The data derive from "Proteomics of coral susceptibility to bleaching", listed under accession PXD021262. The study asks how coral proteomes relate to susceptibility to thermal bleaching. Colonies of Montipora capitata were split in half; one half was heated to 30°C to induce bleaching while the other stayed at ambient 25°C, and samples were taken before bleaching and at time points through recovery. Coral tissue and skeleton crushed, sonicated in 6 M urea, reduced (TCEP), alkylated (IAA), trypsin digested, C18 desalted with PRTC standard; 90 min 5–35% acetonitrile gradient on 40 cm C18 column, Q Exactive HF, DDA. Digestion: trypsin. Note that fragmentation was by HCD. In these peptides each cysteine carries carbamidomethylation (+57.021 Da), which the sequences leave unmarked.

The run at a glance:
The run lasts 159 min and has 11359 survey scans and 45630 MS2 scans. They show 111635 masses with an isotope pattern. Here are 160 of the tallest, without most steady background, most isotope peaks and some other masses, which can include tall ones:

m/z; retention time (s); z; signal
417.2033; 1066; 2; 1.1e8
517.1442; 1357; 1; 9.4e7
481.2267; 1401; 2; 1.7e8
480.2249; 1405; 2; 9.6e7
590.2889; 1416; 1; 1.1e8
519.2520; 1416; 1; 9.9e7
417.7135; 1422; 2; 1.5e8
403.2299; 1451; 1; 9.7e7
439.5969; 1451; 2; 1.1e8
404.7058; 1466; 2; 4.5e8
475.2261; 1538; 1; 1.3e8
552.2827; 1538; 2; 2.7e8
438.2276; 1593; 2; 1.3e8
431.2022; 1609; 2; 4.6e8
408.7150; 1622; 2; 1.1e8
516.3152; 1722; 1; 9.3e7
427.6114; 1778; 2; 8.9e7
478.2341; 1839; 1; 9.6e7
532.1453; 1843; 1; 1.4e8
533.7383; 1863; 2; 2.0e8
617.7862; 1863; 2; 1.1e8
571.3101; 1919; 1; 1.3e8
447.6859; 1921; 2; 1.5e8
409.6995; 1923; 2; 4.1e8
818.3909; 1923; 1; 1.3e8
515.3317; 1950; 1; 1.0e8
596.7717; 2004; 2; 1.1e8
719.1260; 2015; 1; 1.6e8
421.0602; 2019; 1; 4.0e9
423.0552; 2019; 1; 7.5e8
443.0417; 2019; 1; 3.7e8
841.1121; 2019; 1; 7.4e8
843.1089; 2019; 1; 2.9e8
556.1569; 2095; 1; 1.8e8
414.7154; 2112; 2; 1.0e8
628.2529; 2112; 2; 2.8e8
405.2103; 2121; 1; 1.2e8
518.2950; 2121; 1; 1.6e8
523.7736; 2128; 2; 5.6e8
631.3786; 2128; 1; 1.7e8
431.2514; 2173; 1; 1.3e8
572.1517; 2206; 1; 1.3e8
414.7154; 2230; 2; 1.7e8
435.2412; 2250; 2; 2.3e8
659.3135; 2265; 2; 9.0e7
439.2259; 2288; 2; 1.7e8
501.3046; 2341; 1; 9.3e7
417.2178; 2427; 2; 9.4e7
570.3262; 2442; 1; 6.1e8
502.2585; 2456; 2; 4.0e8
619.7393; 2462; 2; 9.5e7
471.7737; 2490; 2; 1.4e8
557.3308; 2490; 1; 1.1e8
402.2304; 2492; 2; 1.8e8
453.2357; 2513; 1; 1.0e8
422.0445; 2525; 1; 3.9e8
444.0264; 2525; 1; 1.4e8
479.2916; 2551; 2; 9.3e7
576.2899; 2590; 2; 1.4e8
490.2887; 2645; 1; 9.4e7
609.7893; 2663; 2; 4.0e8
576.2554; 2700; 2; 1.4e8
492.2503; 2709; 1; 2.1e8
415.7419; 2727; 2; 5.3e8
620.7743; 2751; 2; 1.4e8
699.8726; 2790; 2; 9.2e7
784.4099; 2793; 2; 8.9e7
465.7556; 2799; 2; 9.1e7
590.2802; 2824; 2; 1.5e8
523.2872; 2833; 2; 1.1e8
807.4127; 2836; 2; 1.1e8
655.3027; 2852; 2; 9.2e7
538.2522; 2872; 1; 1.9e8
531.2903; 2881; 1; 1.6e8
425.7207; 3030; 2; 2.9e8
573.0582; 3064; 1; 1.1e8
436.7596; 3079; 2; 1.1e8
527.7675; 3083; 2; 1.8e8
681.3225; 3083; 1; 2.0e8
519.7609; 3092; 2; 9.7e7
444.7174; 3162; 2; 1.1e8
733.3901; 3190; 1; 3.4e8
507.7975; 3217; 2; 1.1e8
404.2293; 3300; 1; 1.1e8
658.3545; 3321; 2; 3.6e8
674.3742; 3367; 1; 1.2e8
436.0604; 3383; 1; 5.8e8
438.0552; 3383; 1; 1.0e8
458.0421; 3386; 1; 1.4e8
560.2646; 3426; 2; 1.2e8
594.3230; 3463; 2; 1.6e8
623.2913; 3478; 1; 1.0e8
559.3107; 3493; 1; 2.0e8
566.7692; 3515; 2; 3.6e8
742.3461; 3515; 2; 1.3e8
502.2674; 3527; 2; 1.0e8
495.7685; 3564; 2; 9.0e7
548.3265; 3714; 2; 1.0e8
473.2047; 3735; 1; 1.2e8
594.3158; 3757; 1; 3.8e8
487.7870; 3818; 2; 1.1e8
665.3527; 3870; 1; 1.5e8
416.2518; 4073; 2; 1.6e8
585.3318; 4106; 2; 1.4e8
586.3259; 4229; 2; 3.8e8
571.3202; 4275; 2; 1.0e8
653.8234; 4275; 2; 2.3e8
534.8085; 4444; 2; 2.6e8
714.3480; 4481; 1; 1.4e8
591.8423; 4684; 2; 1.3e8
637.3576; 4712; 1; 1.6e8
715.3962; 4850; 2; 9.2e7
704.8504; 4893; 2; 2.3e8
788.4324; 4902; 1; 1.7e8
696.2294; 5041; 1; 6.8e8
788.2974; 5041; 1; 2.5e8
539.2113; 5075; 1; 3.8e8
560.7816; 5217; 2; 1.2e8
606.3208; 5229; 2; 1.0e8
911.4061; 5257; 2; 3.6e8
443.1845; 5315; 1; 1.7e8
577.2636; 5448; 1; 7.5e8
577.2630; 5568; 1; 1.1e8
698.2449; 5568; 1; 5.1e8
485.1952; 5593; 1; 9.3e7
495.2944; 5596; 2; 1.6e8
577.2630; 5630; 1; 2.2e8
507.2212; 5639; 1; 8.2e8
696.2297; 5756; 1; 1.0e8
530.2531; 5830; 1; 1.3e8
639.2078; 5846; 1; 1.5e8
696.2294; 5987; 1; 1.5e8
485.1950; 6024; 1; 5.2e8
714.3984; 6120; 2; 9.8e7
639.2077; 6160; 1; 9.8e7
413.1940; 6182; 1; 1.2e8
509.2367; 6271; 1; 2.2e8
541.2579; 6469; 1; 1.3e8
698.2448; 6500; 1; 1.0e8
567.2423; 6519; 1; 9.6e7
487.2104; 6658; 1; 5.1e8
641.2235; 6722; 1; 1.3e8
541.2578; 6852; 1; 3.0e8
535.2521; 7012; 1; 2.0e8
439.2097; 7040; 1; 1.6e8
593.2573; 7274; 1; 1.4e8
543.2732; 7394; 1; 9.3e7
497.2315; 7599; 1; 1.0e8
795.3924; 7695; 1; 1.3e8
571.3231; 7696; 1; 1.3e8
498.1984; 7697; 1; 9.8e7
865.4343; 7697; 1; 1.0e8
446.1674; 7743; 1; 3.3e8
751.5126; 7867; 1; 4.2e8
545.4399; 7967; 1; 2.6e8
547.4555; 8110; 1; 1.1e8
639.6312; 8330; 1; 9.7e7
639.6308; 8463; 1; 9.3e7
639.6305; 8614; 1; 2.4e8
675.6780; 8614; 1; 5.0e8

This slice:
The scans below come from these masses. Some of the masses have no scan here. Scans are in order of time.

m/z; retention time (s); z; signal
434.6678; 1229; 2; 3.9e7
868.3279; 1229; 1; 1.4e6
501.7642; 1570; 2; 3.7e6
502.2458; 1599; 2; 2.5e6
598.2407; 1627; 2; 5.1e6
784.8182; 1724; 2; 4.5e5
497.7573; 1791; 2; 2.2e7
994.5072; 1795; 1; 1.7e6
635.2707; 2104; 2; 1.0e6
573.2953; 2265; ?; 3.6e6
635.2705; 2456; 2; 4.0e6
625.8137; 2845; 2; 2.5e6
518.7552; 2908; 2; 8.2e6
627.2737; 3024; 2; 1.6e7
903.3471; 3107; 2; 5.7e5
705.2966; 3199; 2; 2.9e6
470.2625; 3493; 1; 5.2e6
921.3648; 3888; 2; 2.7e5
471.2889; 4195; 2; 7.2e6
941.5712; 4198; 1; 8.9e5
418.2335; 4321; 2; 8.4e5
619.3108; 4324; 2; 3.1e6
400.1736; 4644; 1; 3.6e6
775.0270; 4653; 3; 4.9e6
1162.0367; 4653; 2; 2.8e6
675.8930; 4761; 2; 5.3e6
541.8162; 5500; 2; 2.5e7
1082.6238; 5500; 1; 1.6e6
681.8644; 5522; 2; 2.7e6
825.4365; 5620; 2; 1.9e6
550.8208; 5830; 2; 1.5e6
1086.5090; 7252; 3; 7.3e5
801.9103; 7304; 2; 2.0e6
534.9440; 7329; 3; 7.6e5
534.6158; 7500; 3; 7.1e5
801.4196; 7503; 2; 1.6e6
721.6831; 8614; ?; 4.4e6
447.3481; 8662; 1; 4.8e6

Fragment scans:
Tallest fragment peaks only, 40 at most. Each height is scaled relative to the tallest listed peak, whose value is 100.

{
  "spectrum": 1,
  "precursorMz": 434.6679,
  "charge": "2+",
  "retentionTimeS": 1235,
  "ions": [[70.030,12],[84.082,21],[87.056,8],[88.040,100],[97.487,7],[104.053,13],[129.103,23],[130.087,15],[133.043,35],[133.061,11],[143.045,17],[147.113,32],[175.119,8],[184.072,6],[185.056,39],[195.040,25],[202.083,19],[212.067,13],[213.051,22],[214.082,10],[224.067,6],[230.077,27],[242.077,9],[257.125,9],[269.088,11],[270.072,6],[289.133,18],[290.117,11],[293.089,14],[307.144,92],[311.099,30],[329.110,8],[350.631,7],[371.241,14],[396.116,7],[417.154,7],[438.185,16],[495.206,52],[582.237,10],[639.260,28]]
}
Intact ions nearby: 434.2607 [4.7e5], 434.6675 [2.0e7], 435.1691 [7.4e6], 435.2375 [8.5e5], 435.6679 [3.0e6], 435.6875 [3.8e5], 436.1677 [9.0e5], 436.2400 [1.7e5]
Best candidate: DNGSGMCK
Chance of being right: 0.99
Labelled peaks: a1 = 88.04, y2 = 307.14, y4 = 495.21, immonium C(cam) = 133.04, y1 = 147.11, y6 = 639.26, b2 = 230.08, y1-H2O = 129.10, b2-NH3 = 213.05, immonium K-NH3 = 84.08, a2 = 202.08, y2-H2O = 289.13, y3 = 438.19, y1-NH3 = 130.09, b2-H2O = 212.07, immonium M = 104.05, y2-NH3 = 290.12, b3-H2O = 269.09, y5 = 582.24, immonium N = 87.06, b3-NH3 = 270.07

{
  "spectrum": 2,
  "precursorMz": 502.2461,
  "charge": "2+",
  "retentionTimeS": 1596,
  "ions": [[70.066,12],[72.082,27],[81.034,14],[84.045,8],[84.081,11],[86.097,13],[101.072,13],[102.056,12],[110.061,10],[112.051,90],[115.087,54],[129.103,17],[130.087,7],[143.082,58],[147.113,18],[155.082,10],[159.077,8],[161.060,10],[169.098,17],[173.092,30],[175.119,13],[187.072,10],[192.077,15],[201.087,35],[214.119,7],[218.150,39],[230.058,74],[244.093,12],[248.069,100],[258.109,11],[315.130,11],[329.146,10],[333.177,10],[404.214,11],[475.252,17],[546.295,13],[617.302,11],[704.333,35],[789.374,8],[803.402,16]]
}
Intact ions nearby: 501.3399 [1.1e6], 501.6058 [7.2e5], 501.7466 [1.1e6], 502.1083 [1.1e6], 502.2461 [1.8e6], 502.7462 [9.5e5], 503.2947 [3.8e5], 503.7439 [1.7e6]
Best candidate: AAADQAAADAK with an M+1 precursor
Chance of being right: 0.90
Labelled peaks: b2 = 143.08, a2 = 115.09, y2 = 218.15, y1 = 147.11, y1-H2O = 129.10, y5 = 475.25, immonium Q = 101.07, immonium K-NH3 = 84.08, y4 = 404.21, int AAD = 258.11, int ADQ = 315.13, y3 = 333.18, b4 = 329.15, immonium Q-NH3 = 84.05, y8 = 789.37, b3 = 214.12, y1-NH3 = 130.09

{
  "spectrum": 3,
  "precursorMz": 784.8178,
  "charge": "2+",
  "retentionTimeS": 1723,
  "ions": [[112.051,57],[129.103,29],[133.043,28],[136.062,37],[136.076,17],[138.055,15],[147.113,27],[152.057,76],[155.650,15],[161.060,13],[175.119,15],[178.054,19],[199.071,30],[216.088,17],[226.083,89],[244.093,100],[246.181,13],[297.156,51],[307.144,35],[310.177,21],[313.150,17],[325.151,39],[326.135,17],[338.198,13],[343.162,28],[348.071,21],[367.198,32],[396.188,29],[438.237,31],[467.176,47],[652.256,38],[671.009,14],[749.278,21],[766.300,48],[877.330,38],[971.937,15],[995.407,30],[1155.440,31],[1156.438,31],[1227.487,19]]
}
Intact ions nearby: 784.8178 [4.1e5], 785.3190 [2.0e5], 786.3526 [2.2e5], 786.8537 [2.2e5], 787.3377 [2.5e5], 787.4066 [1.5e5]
Best candidate: ENVACTQNGQCCK
Chance of being right: 0.99
Labelled peaks: b2 = 244.09, b2-H2O = 226.08, y6 = 766.30, y3 = 467.18, b3-H2O = 325.15, y5 = 652.26, y7-NH3 = 877.33, y2 = 307.14, y9+i = 1156.44, y9 = 1155.44, y8 = 995.41, y1-H2O = 129.10, b4-H2O = 396.19, b3 = 343.16, immonium C(cam) = 133.04, y1 = 147.11, y6-NH3 = 749.28, b3-NH3 = 326.14

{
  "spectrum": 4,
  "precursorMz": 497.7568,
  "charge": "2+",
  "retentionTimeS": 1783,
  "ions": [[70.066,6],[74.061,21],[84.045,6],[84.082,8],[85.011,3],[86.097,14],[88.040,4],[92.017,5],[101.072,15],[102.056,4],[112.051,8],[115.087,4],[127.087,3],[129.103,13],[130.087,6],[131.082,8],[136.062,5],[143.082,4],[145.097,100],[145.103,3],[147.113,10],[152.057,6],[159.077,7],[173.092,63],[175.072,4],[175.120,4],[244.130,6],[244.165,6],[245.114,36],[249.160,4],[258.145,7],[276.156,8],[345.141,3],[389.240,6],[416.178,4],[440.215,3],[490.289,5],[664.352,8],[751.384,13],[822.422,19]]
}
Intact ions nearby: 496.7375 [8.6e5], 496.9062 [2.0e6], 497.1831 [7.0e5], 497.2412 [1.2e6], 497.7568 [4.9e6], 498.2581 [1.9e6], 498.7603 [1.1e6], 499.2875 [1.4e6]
Best candidate: TAASSSTLEK
Chance of being right: 0.99
Labelled peaks: a2 = 145.10, b2 = 173.09, a1 = 74.06, y8 = 822.42, immonium L/I = 86.10, y1-H2O = 129.10, y7 = 751.38, y1 = 147.11, y6 = 664.35, int AS-CO = 131.08, y2 = 276.16, immonium K-NH3 = 84.08, int AS = 159.08, y2-H2O = 258.15, immonium E-H2O = 84.05, y1-NH3 = 130.09, b3 = 244.13, y3 = 389.24, y4 = 490.29, int AA-CO = 115.09, int SS = 175.07, immonium E = 102.06, int AA = 143.08

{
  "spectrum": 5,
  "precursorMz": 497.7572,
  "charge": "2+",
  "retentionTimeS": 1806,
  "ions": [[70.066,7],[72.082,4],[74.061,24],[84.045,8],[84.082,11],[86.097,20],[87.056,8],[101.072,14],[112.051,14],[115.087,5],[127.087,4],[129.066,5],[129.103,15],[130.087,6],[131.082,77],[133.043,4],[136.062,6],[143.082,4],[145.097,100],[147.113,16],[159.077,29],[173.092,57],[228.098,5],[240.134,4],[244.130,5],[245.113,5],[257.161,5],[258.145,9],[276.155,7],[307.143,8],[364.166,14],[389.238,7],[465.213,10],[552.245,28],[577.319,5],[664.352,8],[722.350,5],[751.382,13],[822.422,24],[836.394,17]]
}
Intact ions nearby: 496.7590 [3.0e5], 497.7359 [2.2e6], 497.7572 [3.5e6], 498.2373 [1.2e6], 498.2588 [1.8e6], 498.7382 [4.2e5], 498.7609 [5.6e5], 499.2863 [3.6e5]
Same precursor as scan 4 and at about the same time. Shared peaks include scan 4's b2, b3, y1, y2, y3, y6, y7 and y8.
Best candidate: TAASSSTLEK
Chance of being right: 0.99
Labelled peaks: a2 = 145.10, int AS-CO = 131.08, b2 = 173.09, int AS = 159.08, y8 = 822.42, a1 = 74.06, immonium L/I = 86.10, y1 = 147.11, y1-H2O = 129.10, y7 = 751.38, immonium K-NH3 = 84.08, y2-H2O = 258.15, immonium E-H2O = 84.05, y6 = 664.35, y2 = 276.16, y3 = 389.24, y1-NH3 = 130.09, int AA-CO = 115.09, y5 = 577.32, b3 = 244.13, int AA = 143.08

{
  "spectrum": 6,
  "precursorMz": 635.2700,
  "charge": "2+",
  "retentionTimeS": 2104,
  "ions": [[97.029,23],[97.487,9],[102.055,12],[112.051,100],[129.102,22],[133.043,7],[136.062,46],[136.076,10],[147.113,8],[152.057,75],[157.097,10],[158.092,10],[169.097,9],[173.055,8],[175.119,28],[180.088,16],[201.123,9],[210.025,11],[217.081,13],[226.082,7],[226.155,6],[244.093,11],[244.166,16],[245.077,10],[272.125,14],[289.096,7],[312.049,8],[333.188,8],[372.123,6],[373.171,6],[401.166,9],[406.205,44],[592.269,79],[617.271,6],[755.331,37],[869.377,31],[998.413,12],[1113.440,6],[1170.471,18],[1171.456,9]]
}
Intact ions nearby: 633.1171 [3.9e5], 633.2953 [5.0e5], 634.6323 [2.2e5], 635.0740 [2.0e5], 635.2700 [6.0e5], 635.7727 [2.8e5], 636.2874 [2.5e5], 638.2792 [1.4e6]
Best candidate: VGDENYGEGSSR
Chance of being right: 0.99
Labelled peaks: y6 = 592.27, y4 = 406.21, y7 = 755.33, y8 = 869.38, y1 = 175.12, a2 = 129.10, y11 = 1170.47, b3 = 272.13, int DE-CO = 217.08, y9 = 998.41, immonium E = 102.06, int EN = 244.09, y1-NH3 = 158.09, b2 = 157.10, int DE = 245.08, immonium Y = 136.08, b4 = 401.17, int GD = 173.06, int EN-H2O = 226.08, y10 = 1113.44, a4 = 373.17

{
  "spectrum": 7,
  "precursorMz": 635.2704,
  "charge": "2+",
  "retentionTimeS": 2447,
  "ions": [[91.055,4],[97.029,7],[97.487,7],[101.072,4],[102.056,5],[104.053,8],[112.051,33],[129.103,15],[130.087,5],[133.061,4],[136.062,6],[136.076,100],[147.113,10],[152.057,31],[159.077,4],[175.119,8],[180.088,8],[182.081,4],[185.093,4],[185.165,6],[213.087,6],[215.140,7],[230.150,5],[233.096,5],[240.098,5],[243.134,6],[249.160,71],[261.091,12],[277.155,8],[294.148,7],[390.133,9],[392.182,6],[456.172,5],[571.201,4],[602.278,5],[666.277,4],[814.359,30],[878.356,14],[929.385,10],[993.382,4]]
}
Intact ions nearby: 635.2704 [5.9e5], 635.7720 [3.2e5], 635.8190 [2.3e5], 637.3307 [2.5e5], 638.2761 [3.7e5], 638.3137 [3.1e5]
Best candidate: YIDPDNEEM[Oxidation]K
Chance of being right: 0.80
Next best: anything else, probability 0.20
Labelled peaks: immonium Y = 136.08, a2 = 249.16, y7-CH4SO = 814.36, y1-H2O = 129.10, y7 = 878.36, y1 = 147.11, y8-CH4SO = 929.39, b2 = 277.16, immonium M = 104.05, y2 = 294.15, int DP = 213.09, b3 = 392.18, immonium E = 102.06, y1-NH3 = 130.09, int PDNE = 456.17, y5-CH4SO = 602.28, y2-CH4SO = 230.15, int DP-CO = 185.09, y5 = 666.28, y8 = 993.38

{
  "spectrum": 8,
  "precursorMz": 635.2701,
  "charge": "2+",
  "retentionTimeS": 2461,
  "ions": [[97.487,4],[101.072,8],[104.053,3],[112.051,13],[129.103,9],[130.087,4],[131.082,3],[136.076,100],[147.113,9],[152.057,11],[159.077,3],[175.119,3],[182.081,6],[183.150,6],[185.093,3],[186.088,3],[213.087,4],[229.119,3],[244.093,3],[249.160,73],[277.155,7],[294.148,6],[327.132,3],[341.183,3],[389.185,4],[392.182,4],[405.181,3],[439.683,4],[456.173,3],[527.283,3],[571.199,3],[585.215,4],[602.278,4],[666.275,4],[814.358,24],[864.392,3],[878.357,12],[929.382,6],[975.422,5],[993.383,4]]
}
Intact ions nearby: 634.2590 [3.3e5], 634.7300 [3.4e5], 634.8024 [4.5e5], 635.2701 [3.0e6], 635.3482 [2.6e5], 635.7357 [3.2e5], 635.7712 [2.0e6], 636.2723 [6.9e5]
Best candidate: YIDPDNEEM[Oxidation]K
Chance of being right: 0.99
Labelled peaks: immonium Y = 136.08, a2 = 249.16, y7-CH4SO = 814.36, y7 = 878.36, y1 = 147.11, y1-H2O = 129.10, b2 = 277.16, y8-CH4SO = 929.38, y2 = 294.15, y7²⁺ = 439.68, int PDNEE = 585.22, y5 = 666.28, y8 = 993.38, b3 = 392.18, y5-CH4SO = 602.28, int DP = 213.09, y1-NH3 = 130.09, int NE = 244.09, int DP-CO = 185.09, int PDNE = 456.17, int ID = 229.12, int PDN = 327.13, immonium M = 104.05, y3-H2O = 405.18

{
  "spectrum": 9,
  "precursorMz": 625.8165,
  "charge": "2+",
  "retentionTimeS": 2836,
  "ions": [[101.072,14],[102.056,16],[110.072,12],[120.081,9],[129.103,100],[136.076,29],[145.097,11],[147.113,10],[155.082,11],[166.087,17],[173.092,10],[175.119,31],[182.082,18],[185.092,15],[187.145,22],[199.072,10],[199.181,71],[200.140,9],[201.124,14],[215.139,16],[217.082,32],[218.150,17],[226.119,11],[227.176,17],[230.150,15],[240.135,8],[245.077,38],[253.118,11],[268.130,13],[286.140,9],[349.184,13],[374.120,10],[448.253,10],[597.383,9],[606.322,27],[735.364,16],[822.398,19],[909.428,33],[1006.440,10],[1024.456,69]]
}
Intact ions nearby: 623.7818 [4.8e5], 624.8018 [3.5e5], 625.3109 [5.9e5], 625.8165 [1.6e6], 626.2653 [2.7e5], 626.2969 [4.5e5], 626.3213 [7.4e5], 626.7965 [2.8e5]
Best candidate: LLDSSESAVSSR
Chance of being right: 0.99
Labelled peaks: a2 = 199.18, y10 = 1024.46, y9 = 909.43, y1 = 175.12, y6 = 606.32, y8 = 822.40, b2 = 227.18, immonium E = 102.06, y7 = 735.36, y3 = 349.18, y4 = 448.25, y10-H2O = 1006.44

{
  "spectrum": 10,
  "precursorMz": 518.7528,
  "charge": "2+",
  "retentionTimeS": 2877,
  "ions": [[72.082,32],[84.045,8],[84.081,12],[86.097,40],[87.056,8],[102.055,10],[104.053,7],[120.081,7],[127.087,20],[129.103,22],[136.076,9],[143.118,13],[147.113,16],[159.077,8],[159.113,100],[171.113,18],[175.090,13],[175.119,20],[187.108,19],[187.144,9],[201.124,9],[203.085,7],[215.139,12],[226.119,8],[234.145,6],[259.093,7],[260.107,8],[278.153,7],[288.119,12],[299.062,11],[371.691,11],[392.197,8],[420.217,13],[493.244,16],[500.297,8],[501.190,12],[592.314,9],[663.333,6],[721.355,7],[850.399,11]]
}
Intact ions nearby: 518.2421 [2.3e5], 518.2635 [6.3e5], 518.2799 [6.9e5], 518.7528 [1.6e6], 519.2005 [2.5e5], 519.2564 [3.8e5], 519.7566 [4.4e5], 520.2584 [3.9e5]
Best candidate: SVEEVTNMK
Chance of being right: 0.99
Labelled peaks: a2 = 159.11, immonium V = 72.08, y1-H2O = 129.10, b2 = 187.11, y1 = 147.11, y4 = 493.24, immonium K-NH3 = 84.08, y7 = 850.40, immonium E = 102.06, y5 = 592.31, immonium E-H2O = 84.05, y3 = 392.20, immonium N = 87.06, y2 = 278.15, y6 = 721.36, immonium M = 104.05

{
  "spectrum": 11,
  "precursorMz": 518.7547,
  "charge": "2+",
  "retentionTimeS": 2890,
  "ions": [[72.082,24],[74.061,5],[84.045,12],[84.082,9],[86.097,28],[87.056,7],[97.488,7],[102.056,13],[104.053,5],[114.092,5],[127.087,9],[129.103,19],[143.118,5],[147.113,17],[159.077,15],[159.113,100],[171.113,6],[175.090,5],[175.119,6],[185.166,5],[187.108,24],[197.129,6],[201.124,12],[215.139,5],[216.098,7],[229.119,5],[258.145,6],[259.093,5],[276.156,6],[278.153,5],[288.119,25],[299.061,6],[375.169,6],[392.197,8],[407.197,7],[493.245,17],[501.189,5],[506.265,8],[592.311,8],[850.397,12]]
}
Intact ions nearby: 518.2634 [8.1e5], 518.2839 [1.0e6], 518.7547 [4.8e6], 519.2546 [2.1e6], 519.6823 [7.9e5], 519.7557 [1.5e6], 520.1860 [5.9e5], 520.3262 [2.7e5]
The same precursor as scan 10 and at about the same time. Shared peaks include that scan's b2, y1, y2, y3, y4, y5 and y7.
Best candidate: SVEEVTNMK
Chance of being right: 0.99
Labelled peaks: a2 = 159.11, immonium V = 72.08, b2 = 187.11, y1-H2O = 129.10, y4 = 493.25, y1 = 147.11, immonium E = 102.06, int VT = 201.12, immonium E-H2O = 84.05, y7 = 850.40, immonium K-NH3 = 84.08, y5 = 592.31, y3 = 392.20, immonium N = 87.06, int TN = 216.10, y3-NH3 = 375.17, immonium M = 104.05, int VE = 229.12, int EE = 259.09, immonium T = 74.06, y2 = 278.15

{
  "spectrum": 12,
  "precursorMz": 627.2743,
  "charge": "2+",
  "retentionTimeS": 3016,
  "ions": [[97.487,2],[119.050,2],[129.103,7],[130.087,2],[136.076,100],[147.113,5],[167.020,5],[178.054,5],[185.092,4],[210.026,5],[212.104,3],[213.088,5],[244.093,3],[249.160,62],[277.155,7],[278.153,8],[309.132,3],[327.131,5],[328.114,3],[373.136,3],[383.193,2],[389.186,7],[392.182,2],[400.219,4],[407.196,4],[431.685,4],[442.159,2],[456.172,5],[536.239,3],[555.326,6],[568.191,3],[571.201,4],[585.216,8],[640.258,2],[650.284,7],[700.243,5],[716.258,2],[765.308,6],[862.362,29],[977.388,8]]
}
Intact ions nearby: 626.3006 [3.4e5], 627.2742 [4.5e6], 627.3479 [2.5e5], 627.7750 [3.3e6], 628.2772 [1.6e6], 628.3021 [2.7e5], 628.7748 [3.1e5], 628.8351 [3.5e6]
Relative to scan 8, the neutral mass is about 15.99 Da lighter. Recurring here: that scan's b2, b3 and y1. Shifted by that mass, divided by the ion's charge: scan 8's y2 to 278.15, y5 to 650.28, y7 to 862.36, y7²⁺ to 431.69, y8 to 977.39.
Best candidate: YIDPDNEEMK
Chance of being right: 0.99
Labelled peaks: immonium Y = 136.08, a2 = 249.16, y7 = 862.36, int PDNEE = 585.22, y8 = 977.39, y2 = 278.15, y5 = 650.28, y1-H2O = 129.10, b2 = 277.16, y3-H2O = 389.19, y6 = 765.31, int PDNE = 456.17, y1 = 147.11, int DP = 213.09, int PDN = 327.13, y3 = 407.20, y7²⁺ = 431.69, int DP-CO = 185.09, int NEE = 373.14, int DPD = 328.11, int NE = 244.09, y4 = 536.24, int PDNEEM = 716.26, y1-NH3 = 130.09, int DPDN = 442.16, b3 = 392.18

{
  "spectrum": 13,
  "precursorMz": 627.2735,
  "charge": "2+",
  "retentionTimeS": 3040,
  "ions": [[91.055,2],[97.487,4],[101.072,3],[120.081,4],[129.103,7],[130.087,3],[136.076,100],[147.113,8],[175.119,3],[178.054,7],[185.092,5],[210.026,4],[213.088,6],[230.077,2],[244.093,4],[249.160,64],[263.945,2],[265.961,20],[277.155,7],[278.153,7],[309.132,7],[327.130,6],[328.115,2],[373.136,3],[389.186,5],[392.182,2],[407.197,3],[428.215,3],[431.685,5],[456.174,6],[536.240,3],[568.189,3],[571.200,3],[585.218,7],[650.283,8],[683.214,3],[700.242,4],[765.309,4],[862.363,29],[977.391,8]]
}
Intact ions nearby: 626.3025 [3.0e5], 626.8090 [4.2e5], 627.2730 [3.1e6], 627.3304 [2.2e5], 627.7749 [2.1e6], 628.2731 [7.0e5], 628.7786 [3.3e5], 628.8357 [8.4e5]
Same precursor as scan 12 and at about the same time. The peaks in common include that scan's y2, y3, y4, y5, y6, y7, y7²⁺ and y8.
Best candidate: YIDPDNEEMK
Chance of being right: 0.99
Labelled peaks: immonium Y = 136.08, a2 = 249.16, y7 = 862.36, y5 = 650.28, y8 = 977.39, y1 = 147.11, int PDNEE = 585.22, y1-H2O = 129.10, y2 = 278.15, b2 = 277.16, int PDNE = 456.17, int PDN = 327.13, int DP = 213.09, y7²⁺ = 431.69, int DP-CO = 185.09, y3-H2O = 389.19, int NE = 244.09, y6 = 765.31, int NEE = 373.14, y3 = 407.20, y4 = 536.24, y1-NH3 = 130.09, b3 = 392.18, int DN = 230.08, int DPD = 328.12

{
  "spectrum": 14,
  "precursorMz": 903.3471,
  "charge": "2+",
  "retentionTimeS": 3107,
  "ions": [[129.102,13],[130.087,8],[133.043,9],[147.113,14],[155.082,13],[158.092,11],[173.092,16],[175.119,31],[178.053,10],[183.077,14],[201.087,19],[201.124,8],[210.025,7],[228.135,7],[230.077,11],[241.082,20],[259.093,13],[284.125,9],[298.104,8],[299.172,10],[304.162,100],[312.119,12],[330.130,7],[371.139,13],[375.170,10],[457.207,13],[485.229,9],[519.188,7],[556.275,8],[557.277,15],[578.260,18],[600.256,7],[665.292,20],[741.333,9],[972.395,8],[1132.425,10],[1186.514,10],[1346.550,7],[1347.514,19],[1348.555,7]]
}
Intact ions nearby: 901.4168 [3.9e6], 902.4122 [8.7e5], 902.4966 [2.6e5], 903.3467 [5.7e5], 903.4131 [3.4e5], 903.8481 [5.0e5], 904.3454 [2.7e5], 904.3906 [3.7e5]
Best candidate: EAEEGGTCCFSGENMK
Chance of being right: 0.99
Labelled peaks: y6 = 665.29, y12 = 1347.51, b2 = 201.09, y5 = 578.26, a2 = 173.09, b2-H2O = 183.08, y1 = 147.11, y1-H2O = 129.10, b3-H2O = 312.12, y3-NH3 = 375.17, y9 = 1132.43, immonium C(cam) = 133.04, y8 = 972.40, y1-NH3 = 130.09, b3 = 330.13

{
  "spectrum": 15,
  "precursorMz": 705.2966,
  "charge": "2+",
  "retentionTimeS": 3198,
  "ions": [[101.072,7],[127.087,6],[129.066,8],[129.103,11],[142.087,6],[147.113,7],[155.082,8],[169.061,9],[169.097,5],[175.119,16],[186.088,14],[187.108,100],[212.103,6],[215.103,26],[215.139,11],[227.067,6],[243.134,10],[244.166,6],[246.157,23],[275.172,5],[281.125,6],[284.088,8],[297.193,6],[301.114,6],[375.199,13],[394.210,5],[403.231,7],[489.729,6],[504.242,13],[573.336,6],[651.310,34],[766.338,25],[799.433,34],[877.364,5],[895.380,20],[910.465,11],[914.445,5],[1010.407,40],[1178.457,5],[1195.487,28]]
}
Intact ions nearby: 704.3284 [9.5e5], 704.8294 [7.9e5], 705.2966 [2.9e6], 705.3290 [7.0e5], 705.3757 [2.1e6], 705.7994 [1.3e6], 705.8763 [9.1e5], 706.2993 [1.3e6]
Best candidate: DVGQDEDFEEAR
Chance of being right: 0.99
Labelled peaks: a2 = 187.11, y8 = 1010.41, y5 = 651.31, y10 = 1195.49, b2 = 215.10, y6 = 766.34, y2 = 246.16, y7 = 895.38, y1 = 175.12, int GQ = 186.09, y3 = 375.20, y4 = 504.24, immonium Q = 101.07, int GQD = 301.11, y7-H2O = 877.36, y10-NH3 = 1178.46

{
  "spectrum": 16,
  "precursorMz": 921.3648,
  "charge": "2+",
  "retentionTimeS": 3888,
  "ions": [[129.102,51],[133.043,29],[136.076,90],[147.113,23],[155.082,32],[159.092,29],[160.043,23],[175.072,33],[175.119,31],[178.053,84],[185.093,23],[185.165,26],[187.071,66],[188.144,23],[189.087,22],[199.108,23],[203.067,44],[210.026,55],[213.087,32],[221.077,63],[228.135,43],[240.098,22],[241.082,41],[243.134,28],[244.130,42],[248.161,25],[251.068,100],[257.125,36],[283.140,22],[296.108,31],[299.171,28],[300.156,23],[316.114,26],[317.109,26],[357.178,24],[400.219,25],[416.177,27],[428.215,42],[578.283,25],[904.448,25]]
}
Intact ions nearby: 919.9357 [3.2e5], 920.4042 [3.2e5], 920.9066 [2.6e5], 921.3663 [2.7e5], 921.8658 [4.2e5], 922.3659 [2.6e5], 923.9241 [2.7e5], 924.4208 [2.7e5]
Best candidate: QESSFSHSSWSAGENDS
Chance of being right: 0.60
Next best: anything else, probability 0.40
Labelled peaks: y2 = 221.08, y2-H2O = 203.07, b2-NH3 = 241.08, immonium W = 159.09, y3-H2O = 317.11, b2-H2O = 240.10

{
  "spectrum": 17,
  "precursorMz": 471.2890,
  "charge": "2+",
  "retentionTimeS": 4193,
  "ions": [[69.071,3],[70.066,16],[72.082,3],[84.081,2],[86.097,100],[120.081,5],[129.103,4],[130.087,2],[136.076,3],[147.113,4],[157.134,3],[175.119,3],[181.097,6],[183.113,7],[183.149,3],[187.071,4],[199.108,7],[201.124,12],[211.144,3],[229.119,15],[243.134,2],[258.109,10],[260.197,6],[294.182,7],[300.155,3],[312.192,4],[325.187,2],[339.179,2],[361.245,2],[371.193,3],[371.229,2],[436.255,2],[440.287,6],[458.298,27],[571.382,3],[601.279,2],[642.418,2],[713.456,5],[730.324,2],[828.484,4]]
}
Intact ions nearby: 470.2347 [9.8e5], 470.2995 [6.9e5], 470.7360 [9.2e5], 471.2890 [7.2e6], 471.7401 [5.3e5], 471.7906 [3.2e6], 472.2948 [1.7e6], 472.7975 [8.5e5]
Best candidate: IDAALPTIK
Chance of being right: 0.99
Labelled peaks: immonium L/I = 86.10, y4 = 458.30, immonium P = 70.07, b2 = 229.12, a2 = 201.12, int DAA = 258.11, int LPT-H2O = 294.18, int PT = 199.11, y2 = 260.20, int PT-H2O = 181.10, y4-H2O = 440.29, y7 = 713.46, y1 = 147.11, y1-H2O = 129.10, int LPT = 312.19, int DA = 187.07, y8 = 828.48, y5 = 571.38, int LP-CO = 183.15, b3 = 300.16, b4 = 371.19, int LP = 211.14, y6 = 642.42, immonium K-NH3 = 84.08, y3 = 361.25, y1-NH3 = 130.09

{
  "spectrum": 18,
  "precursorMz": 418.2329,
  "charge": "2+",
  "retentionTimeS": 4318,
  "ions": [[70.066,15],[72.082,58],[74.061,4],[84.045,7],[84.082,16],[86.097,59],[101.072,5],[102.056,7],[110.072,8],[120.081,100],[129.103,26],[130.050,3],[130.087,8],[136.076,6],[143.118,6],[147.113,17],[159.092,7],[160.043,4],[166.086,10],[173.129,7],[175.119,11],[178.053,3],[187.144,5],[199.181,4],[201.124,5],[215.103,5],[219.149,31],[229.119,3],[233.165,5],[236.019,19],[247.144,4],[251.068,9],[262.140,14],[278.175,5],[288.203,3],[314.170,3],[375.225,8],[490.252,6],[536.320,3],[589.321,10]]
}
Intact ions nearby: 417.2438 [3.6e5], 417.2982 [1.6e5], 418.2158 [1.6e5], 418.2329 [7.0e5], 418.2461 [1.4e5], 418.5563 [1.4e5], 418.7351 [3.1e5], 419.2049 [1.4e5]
Best candidate: FVVDIDK
Chance of being right: 0.40
Next best: FVVDLDK, probability 0.40; anything else, probability 0.20
I/L variants: identical fragment masses.
Labelled peaks for the leading candidate: immonium F = 120.08, immonium L/I = 86.10, immonium V = 72.08, a2 = 219.15, y1-H2O = 129.10, y1 = 147.11, immonium K-NH3 = 84.08, y2 = 262.14, y5 = 589.32, y1-NH3 = 130.09, y3 = 375.23, y4 = 490.25, int DI-CO = 201.12, int VD = 215.10, b2 = 247.14, int DI = 229.12, int VVD = 314.17

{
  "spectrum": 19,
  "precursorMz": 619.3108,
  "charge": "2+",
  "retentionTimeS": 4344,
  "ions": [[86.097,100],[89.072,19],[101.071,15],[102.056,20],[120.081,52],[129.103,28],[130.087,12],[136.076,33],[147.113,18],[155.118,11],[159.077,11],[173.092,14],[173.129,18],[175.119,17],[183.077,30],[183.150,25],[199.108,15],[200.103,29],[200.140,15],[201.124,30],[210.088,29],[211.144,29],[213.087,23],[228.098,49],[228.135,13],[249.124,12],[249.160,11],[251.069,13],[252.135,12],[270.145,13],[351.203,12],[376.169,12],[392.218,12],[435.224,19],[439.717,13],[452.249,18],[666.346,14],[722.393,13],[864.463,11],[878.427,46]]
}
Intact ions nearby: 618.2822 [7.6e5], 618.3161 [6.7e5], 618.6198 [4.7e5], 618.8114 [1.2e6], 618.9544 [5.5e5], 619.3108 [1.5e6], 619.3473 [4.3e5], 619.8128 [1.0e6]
Best candidate: AQMANPMFVTK
Chance of being right: 0.90
Labelled peaks: immonium F = 120.08, b2-NH3 = 183.08, b2 = 200.10, y1-H2O = 129.10, y1 = 147.11, immonium Q = 101.07, y6 = 722.39, y1-NH3 = 130.09

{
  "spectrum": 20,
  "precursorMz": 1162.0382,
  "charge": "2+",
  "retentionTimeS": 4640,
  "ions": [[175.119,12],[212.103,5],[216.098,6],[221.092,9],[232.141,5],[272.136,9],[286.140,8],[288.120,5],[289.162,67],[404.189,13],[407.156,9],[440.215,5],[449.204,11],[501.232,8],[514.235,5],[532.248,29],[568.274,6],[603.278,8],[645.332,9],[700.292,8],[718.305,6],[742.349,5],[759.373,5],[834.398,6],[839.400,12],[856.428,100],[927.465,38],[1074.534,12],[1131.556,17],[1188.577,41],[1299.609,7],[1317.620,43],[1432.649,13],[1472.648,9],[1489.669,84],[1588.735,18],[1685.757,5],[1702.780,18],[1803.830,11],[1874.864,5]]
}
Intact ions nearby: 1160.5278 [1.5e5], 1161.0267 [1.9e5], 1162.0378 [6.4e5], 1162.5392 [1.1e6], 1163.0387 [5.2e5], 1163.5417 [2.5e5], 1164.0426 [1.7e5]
Best candidate: YGIDATNVGDEGGFAPNIQDNR
Chance of being right: 0.99
Labelled peaks: y7 = 856.43, y14 = 1489.67, y2 = 289.16, y12 = 1317.62, y11 = 1188.58, y8 = 927.47, y4 = 532.25, y15 = 1588.74, y16 = 1702.78, y10 = 1131.56, y13 = 1432.65, y3 = 404.19, y7-NH3 = 839.40, y9 = 1074.53, y1 = 175.12, b4 = 449.20, y17 = 1803.83, y2-NH3 = 272.14, y14-NH3 = 1472.65, y5 = 645.33, b2 = 221.09, b6-H2O = 603.28, int GID = 286.14, y12-H2O = 1299.61, int TN = 216.10, int PNIQD = 568.27, b8 = 834.40, b7-NH3 = 718.31, int PN = 212.10, int DAT = 288.12, y16-NH3 = 1685.76, y4-H2O = 514.24, y6 = 759.37, y6-NH3 = 742.35, y18 = 1874.86

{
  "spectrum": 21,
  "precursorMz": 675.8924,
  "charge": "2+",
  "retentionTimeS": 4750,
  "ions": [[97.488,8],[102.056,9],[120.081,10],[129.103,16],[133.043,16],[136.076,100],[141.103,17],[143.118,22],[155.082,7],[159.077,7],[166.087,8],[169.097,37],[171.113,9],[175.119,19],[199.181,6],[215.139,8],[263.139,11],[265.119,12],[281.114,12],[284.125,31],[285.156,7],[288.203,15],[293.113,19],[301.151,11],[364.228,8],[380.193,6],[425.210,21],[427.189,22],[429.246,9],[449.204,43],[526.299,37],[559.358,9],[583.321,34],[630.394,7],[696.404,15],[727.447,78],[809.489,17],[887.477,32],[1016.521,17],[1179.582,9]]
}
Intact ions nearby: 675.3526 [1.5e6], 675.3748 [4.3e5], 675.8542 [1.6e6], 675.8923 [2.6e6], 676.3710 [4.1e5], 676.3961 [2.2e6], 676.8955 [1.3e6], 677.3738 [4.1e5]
Best candidate: TGVNGILLGPPGAGK
Chance of being right: 0.90
Labelled peaks: y6 = 526.30, y7 = 583.32, y9 = 809.49, y1-H2O = 129.10, y8 = 696.40, y5 = 429.25, b2 = 159.08
Likely interfering peptide: GIYECPAGTILR, 2+, precursor 675.35. Ions: b2 = 171.11, y1 = 175.12, y2 = 288.20, y5 = 559.36, y6 = 630.39, y7 = 727.45, y8 = 887.48, y9 = 1016.52, y10 = 1179.58

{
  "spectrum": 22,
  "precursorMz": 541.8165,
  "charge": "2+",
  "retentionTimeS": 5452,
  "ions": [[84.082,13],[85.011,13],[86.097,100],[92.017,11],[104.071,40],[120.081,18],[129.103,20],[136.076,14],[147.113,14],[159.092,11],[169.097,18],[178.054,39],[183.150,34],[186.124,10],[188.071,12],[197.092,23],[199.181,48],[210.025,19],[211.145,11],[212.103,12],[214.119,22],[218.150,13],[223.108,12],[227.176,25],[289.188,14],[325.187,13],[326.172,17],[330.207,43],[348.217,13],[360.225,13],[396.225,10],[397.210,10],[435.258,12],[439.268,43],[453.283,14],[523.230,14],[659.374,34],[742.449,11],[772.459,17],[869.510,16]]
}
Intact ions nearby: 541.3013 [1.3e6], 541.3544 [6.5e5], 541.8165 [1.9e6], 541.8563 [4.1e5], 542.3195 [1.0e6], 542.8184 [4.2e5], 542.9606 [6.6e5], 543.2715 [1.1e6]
Best candidate: VNPLDALAAAK
Chance of being right: 0.99
Labelled peaks: immonium L/I = 86.10, y7 = 659.37, b2-NH3 = 197.09, b2 = 214.12, y1-H2O = 129.10, int PLD = 326.17, y8 = 772.46, y9 = 869.51, y1 = 147.11, y3 = 289.19, y2 = 218.15, int NPL = 325.19, y4 = 360.23, immonium K-NH3 = 84.08, y9²⁺ = 435.26, int PLDA = 397.21, a2 = 186.12

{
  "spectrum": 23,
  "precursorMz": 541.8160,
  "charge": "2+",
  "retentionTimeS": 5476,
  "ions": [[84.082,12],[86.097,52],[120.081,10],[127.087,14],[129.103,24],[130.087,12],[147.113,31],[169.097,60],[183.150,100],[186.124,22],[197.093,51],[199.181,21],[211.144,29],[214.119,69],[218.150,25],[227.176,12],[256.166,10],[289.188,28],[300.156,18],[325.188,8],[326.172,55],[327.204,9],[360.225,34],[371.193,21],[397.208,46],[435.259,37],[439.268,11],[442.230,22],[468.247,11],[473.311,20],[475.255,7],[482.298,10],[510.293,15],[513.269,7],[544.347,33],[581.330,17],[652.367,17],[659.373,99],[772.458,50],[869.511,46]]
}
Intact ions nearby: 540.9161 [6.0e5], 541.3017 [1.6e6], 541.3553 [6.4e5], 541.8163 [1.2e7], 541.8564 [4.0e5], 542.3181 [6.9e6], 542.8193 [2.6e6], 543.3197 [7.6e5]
The same precursor as scan 22 and at about the same time. The peaks in common include scan 22's y1, y2, y3, y4, y7, y8, y9 and y9²⁺.
Best candidate: VNPLDALAAAK
Chance of being right: 0.99
Labelled peaks: int PL-CO = 183.15, y7 = 659.37, b2 = 214.12, int PLD = 326.17, immonium L/I = 86.10, b2-NH3 = 197.09, y8 = 772.46, int PLDA = 397.21, y9 = 869.51, y9²⁺ = 435.26, y4 = 360.23, y6 = 544.35, y1 = 147.11, int PL = 211.14, y3 = 289.19, y2 = 218.15, y1-H2O = 129.10, a2 = 186.12, int DALA = 371.19, y5 = 473.31, int LDA = 300.16, int PLDALA = 581.33, int PLDAL = 510.29, y1-NH3 = 130.09, immonium K-NH3 = 84.08, int ALA = 256.17, int ALAA = 327.20, int NPL = 325.19

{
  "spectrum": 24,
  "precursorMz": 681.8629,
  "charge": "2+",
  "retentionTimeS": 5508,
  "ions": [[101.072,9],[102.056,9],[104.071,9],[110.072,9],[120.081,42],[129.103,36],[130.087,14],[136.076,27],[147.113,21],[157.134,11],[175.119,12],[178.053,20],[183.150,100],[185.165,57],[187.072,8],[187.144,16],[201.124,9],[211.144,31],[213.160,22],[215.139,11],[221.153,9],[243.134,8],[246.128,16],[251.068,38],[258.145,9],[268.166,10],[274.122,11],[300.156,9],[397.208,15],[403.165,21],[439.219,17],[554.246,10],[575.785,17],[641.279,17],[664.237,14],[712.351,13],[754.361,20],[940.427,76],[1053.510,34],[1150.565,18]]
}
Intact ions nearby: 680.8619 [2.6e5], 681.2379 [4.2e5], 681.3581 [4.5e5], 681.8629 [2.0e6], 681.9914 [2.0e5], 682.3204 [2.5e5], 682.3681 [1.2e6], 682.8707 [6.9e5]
Best candidate: VLPLGELSDYEK
Chance of being right: 0.99
Labelled peaks: int LP-CO = 183.15, y8 = 940.43, a2 = 185.17, y1-H2O = 129.10, y9 = 1053.51, int LP = 211.14, immonium Y = 136.08, b2 = 213.16, y1 = 147.11, y6 = 754.36, y10 = 1150.57, y3 = 439.22, y10²⁺ = 575.79, y5 = 641.28, int PLGE = 397.21, y1-NH3 = 130.09, int EL-CO = 215.14, y4 = 554.25, int PLG = 268.17, immonium E = 102.06, int LS = 201.12, int LGE = 300.16, y2-H2O = 258.15, int EL = 243.13, int GE = 187.07

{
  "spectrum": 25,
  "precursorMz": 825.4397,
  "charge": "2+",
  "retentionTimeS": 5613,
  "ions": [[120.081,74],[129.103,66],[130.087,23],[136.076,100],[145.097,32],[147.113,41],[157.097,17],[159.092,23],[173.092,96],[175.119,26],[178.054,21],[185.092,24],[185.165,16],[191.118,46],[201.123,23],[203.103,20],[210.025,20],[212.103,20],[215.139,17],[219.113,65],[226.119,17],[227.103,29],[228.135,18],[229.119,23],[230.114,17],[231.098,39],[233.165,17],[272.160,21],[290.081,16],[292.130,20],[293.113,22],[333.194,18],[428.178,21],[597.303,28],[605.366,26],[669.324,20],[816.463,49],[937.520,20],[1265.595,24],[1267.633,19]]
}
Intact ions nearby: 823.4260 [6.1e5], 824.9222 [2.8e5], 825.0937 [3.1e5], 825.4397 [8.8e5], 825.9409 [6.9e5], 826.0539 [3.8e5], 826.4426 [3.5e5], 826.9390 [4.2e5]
Best candidate: TALPSNELQVYTWK
Chance of being right: 0.75
Next best: anything else, probability 0.25
Labelled peaks: immonium Y = 136.08, b2 = 173.09, y1-H2O = 129.10, y1 = 147.11, a2 = 145.10, y4 = 597.30, y1-NH3 = 130.09, immonium W = 159.09, int PSNE = 428.18, int PSNELQ = 669.32, y7 = 937.52, y10 = 1267.63, y2 = 333.19

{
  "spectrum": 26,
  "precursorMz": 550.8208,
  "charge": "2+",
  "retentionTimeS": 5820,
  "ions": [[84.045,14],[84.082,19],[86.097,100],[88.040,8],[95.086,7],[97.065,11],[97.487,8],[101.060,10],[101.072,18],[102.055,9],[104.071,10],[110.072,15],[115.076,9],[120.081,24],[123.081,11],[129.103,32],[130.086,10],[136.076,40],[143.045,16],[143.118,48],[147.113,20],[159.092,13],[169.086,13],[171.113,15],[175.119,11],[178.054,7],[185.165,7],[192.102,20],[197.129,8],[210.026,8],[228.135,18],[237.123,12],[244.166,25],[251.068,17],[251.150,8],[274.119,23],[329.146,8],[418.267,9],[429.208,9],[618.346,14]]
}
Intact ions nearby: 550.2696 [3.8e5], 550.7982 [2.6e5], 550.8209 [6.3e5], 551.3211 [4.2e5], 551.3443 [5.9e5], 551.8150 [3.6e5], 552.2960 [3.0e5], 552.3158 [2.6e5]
Best candidate: GIGAAIAESLAK
Chance of being right: 0.90
Labelled peaks: immonium L/I = 86.10, a2 = 143.12, y1-H2O = 129.10, y1 = 147.11, immonium K-NH3 = 84.08, b3 = 228.14, b2 = 171.11, y6 = 618.35, immonium E-H2O = 84.05, y1-NH3 = 130.09, immonium E = 102.06, y4 = 418.27

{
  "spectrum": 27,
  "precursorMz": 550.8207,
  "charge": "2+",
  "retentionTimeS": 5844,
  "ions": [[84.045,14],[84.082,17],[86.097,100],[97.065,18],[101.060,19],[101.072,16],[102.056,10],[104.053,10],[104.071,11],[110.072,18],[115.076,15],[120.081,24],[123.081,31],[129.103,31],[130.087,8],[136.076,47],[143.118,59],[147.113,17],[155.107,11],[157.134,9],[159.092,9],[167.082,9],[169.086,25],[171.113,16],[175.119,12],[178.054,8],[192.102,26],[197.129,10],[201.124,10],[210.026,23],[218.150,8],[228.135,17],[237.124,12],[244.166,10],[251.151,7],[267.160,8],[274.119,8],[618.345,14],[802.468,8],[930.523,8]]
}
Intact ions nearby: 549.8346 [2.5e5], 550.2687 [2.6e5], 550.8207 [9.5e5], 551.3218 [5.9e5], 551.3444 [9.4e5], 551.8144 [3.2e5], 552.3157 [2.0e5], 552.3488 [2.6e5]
Same precursor as scan 26 and at about the same time. The peaks in common include scan 26's b2, b3, y1 and y6.
Best candidate: GIGAAIAESLAK
Chance of being right: 0.99
Labelled peaks: immonium L/I = 86.10, a2 = 143.12, y1-H2O = 129.10, y1 = 147.11, b3 = 228.14, immonium K-NH3 = 84.08, b2 = 171.11, immonium E-H2O = 84.05, y6 = 618.35, immonium E = 102.06, y2-NH3 = 201.12, y1-NH3 = 130.09, y2 = 218.15, y10 = 930.52, y8 = 802.47

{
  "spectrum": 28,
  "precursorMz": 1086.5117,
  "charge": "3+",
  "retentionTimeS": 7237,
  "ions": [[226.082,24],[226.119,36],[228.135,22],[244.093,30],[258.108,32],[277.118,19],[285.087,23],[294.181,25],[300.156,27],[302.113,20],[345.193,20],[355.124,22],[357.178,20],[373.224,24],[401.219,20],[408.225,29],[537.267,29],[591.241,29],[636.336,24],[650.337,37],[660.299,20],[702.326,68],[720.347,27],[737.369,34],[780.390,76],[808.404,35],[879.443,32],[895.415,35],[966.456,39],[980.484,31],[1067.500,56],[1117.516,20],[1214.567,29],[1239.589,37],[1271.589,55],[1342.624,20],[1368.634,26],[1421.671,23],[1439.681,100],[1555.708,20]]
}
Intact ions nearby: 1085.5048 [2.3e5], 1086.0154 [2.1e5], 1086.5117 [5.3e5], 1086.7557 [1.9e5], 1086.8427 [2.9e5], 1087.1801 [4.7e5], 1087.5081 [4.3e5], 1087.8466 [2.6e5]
Best candidate: AFENELGVQEPVGFWDPAGFTADGSVENFK
Chance of being right: 0.90
Labelled peaks: y14 = 1439.68, y7 = 780.39, int PVGFWD = 702.33, y10 = 1067.50, y12 = 1271.59, y9 = 966.46, int PAG = 226.12, y8 = 895.42, int QE = 258.11, int EN = 244.09, y4 = 537.27, y3 = 408.23, b11 = 1214.57, b5 = 591.24, y14²⁺ = 720.35, int ELG = 300.16, y2 = 294.18, y5 = 636.34, int EN-H2O = 226.08, y14-H2O = 1421.67, int VQ = 228.14, int WD = 302.11, y13 = 1342.62, int PVGF = 401.22, int NEL = 357.18, b10 = 1117.52, int FE = 277.12

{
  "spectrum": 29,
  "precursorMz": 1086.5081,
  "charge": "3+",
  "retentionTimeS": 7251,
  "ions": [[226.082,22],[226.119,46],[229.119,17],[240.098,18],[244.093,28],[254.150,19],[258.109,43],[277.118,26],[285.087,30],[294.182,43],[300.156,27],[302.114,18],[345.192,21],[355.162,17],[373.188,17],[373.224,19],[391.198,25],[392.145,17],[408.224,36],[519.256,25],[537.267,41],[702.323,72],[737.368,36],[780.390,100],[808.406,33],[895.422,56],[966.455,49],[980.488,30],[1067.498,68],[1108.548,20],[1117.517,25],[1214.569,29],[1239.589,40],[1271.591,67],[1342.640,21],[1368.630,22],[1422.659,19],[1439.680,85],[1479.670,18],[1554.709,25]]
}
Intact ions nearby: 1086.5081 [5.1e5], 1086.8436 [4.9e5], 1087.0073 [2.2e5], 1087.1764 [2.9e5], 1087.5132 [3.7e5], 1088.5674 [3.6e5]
Same precursor as scan 28 and at about the same time. Recurring here: that scan's y4, y7, y8, y9, y10, y12, y13 and y14.
Best candidate: AFENELGVQEPVGFWDPAGFTADGSVENFK
Chance of being right: 0.90
Labelled peaks: y7 = 780.39, y14 = 1439.68, int PVGFWD = 702.32, y10 = 1067.50, y12 = 1271.59, y8 = 895.42, y9 = 966.46, int PAG = 226.12, y2 = 294.18, int QE = 258.11, y4 = 537.27, y3 = 408.22, b11 = 1214.57, int EN = 244.09, int ELG = 300.16, int FE = 277.12, b10 = 1117.52, y4-H2O = 519.26, y3-NH3 = 391.20, y15 = 1554.71, int EN-H2O = 226.08, y13 = 1342.64, y14-NH3 = 1422.66, int PVG = 254.15, int QE-H2O = 240.10, int WD = 302.11, int VE = 229.12, int QEP = 355.16, int PAGF = 373.19

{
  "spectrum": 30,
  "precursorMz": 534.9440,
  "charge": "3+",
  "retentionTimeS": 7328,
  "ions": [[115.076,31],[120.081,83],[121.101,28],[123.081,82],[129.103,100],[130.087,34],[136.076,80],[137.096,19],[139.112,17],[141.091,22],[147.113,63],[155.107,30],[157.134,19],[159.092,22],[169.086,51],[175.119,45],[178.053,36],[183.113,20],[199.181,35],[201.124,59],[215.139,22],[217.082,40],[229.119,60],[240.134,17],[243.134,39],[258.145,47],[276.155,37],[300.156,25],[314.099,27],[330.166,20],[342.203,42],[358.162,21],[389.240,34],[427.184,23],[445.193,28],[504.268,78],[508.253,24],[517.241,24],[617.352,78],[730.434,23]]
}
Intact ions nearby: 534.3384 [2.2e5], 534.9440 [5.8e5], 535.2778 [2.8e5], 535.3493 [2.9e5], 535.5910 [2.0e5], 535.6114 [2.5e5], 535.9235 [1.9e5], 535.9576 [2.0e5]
Best candidate: LN[Deamidated]SELEDALIDLEK
Chance of being right: 0.98
Labelled peaks: y1-H2O = 129.10, y5 = 617.35, y4 = 504.27, y1 = 147.11, b2 = 229.12, a2 = 201.12, y2-H2O = 258.15, int LID = 342.20, y2 = 276.16, y1-NH3 = 130.09, y3 = 389.24, b4 = 445.19, int DAL = 300.16, b4-H2O = 427.18, y6 = 730.43, int LED = 358.16, int SEL = 330.17

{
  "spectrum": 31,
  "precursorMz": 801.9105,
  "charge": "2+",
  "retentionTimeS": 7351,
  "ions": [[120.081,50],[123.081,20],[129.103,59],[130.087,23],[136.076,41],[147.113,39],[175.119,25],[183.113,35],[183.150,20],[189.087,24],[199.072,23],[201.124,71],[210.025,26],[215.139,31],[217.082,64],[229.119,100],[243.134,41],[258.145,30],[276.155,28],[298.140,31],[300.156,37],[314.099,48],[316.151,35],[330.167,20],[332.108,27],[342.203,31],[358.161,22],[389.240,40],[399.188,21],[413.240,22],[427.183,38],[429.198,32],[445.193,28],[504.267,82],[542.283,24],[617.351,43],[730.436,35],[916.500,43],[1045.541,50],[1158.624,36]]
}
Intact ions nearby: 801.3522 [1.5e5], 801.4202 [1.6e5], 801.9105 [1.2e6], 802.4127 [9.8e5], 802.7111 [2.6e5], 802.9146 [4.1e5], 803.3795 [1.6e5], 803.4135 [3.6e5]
Same neutral mass as scan 30, at another charge and at about the same time. Recurring here: scan 30's b2, b4, y1, y2, y3, y4, y5 and y6.
Best candidate: LN[Deamidated]SELEDALIDLEK
Chance of being right: 0.98
Labelled peaks: b2 = 229.12, y4 = 504.27, a2 = 201.12, int SE = 217.08, y1-H2O = 129.10, y9 = 1045.54, int N[Deamidated]SE-H2O = 314.10, y8 = 916.50, y5 = 617.35, int EL = 243.13, y3 = 389.24, y1 = 147.11, b4-H2O = 427.18, int DAL = 300.16, y10 = 1158.62, b3 = 316.15, y6 = 730.44, int LEDA = 429.20, b3-H2O = 298.14, int LID = 342.20, int EL-CO = 215.14, y2-H2O = 258.15, b4 = 445.19, y2 = 276.16, int N[Deamidated]SE = 332.11, int SE-CO = 189.09, y1-NH3 = 130.09, int SE-H2O = 199.07, int LED = 358.16, int DALI = 413.24, int SEL = 330.17

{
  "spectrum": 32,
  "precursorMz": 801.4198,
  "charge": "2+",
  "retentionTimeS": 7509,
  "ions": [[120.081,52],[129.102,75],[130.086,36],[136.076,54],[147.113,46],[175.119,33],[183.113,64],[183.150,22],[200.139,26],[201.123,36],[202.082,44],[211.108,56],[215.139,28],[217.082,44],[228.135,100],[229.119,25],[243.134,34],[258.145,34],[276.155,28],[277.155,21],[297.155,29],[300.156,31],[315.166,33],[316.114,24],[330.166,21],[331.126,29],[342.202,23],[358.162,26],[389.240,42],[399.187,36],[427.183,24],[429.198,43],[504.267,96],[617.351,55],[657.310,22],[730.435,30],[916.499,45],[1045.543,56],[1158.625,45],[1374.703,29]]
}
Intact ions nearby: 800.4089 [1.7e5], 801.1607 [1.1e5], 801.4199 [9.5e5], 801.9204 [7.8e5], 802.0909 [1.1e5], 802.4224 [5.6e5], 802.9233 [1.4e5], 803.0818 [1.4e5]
Against scan 31, this peptide measures about 0.98 Da lighter. The peaks in common include that scan's y2, y3, y4, y5, y6, y8, y9 and y10. Moved by the same mass: scan 31's b2 to 228.14, b3 to 315.17.
Best candidate: LNSELEDALIDLEK
Chance of being right: 0.99
Labelled peaks: b2 = 228.14, y4 = 504.27, y1-H2O = 129.10, b2-NH3 = 211.11, y9 = 1045.54, y5 = 617.35, y1 = 147.11, y10 = 1158.63, y8 = 916.50, int SE = 217.08, int NS = 202.08, int LEDA = 429.20, y3 = 389.24, int ID-CO = 201.12, y1-NH3 = 130.09, int EL = 243.13, y2-H2O = 258.15, b3 = 315.17, int DAL = 300.16, y6 = 730.44, y12 = 1374.70, b3-H2O = 297.16, int NSE = 331.13, int EL-CO = 215.14, y2 = 276.16, a2 = 200.14, int LED = 358.16, int ID = 229.12, int EDA = 316.11, b4-NH3 = 427.18, int LID = 342.20, int SEL = 330.17

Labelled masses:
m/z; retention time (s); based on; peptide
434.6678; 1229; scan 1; DNGSGMCK
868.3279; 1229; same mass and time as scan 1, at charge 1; DNGSGMCK
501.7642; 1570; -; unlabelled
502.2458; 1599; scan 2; AAADQAAADAK with an M+1 precursor
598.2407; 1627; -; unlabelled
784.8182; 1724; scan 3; ENVACTQNGQCCK
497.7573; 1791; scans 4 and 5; TAASSSTLEK
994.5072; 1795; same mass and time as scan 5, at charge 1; TAASSSTLEK
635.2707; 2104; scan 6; VGDENYGEGSSR
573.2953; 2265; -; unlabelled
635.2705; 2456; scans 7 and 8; YIDPDNEEM[Oxidation]K
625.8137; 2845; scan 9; LLDSSESAVSSR
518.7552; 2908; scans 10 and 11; SVEEVTNMK
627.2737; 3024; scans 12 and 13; YIDPDNEEMK
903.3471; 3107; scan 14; EAEEGGTCCFSGENMK
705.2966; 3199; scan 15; DVGQDEDFEEAR
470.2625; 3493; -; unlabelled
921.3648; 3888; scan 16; QESSFSHSSWSAGENDS (uncertain)
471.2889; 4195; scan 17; IDAALPTIK
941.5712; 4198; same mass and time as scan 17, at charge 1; IDAALPTIK
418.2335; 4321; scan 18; FVVDIDK (I or L uncertain)
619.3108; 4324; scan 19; AQMANPMFVTK
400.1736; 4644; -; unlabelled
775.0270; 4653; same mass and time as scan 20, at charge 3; YGIDATNVGDEGGFAPNIQDNR
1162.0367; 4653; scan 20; YGIDATNVGDEGGFAPNIQDNR
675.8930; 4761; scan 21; TGVNGILLGPPGAGK
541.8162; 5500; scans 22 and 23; VNPLDALAAAK
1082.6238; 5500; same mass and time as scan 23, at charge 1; VNPLDALAAAK
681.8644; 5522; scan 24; VLPLGELSDYEK
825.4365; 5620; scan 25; TALPSNELQVYTWK (uncertain)
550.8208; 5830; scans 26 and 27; GIGAAIAESLAK
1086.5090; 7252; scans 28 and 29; AFENELGVQEPVGFWDPAGFTADGSVENFK
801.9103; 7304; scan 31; LN[Deamidated]SELEDALIDLEK
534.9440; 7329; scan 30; LN[Deamidated]SELEDALIDLEK
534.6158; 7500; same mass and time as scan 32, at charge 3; LNSELEDALIDLEK
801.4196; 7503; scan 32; LNSELEDALIDLEK
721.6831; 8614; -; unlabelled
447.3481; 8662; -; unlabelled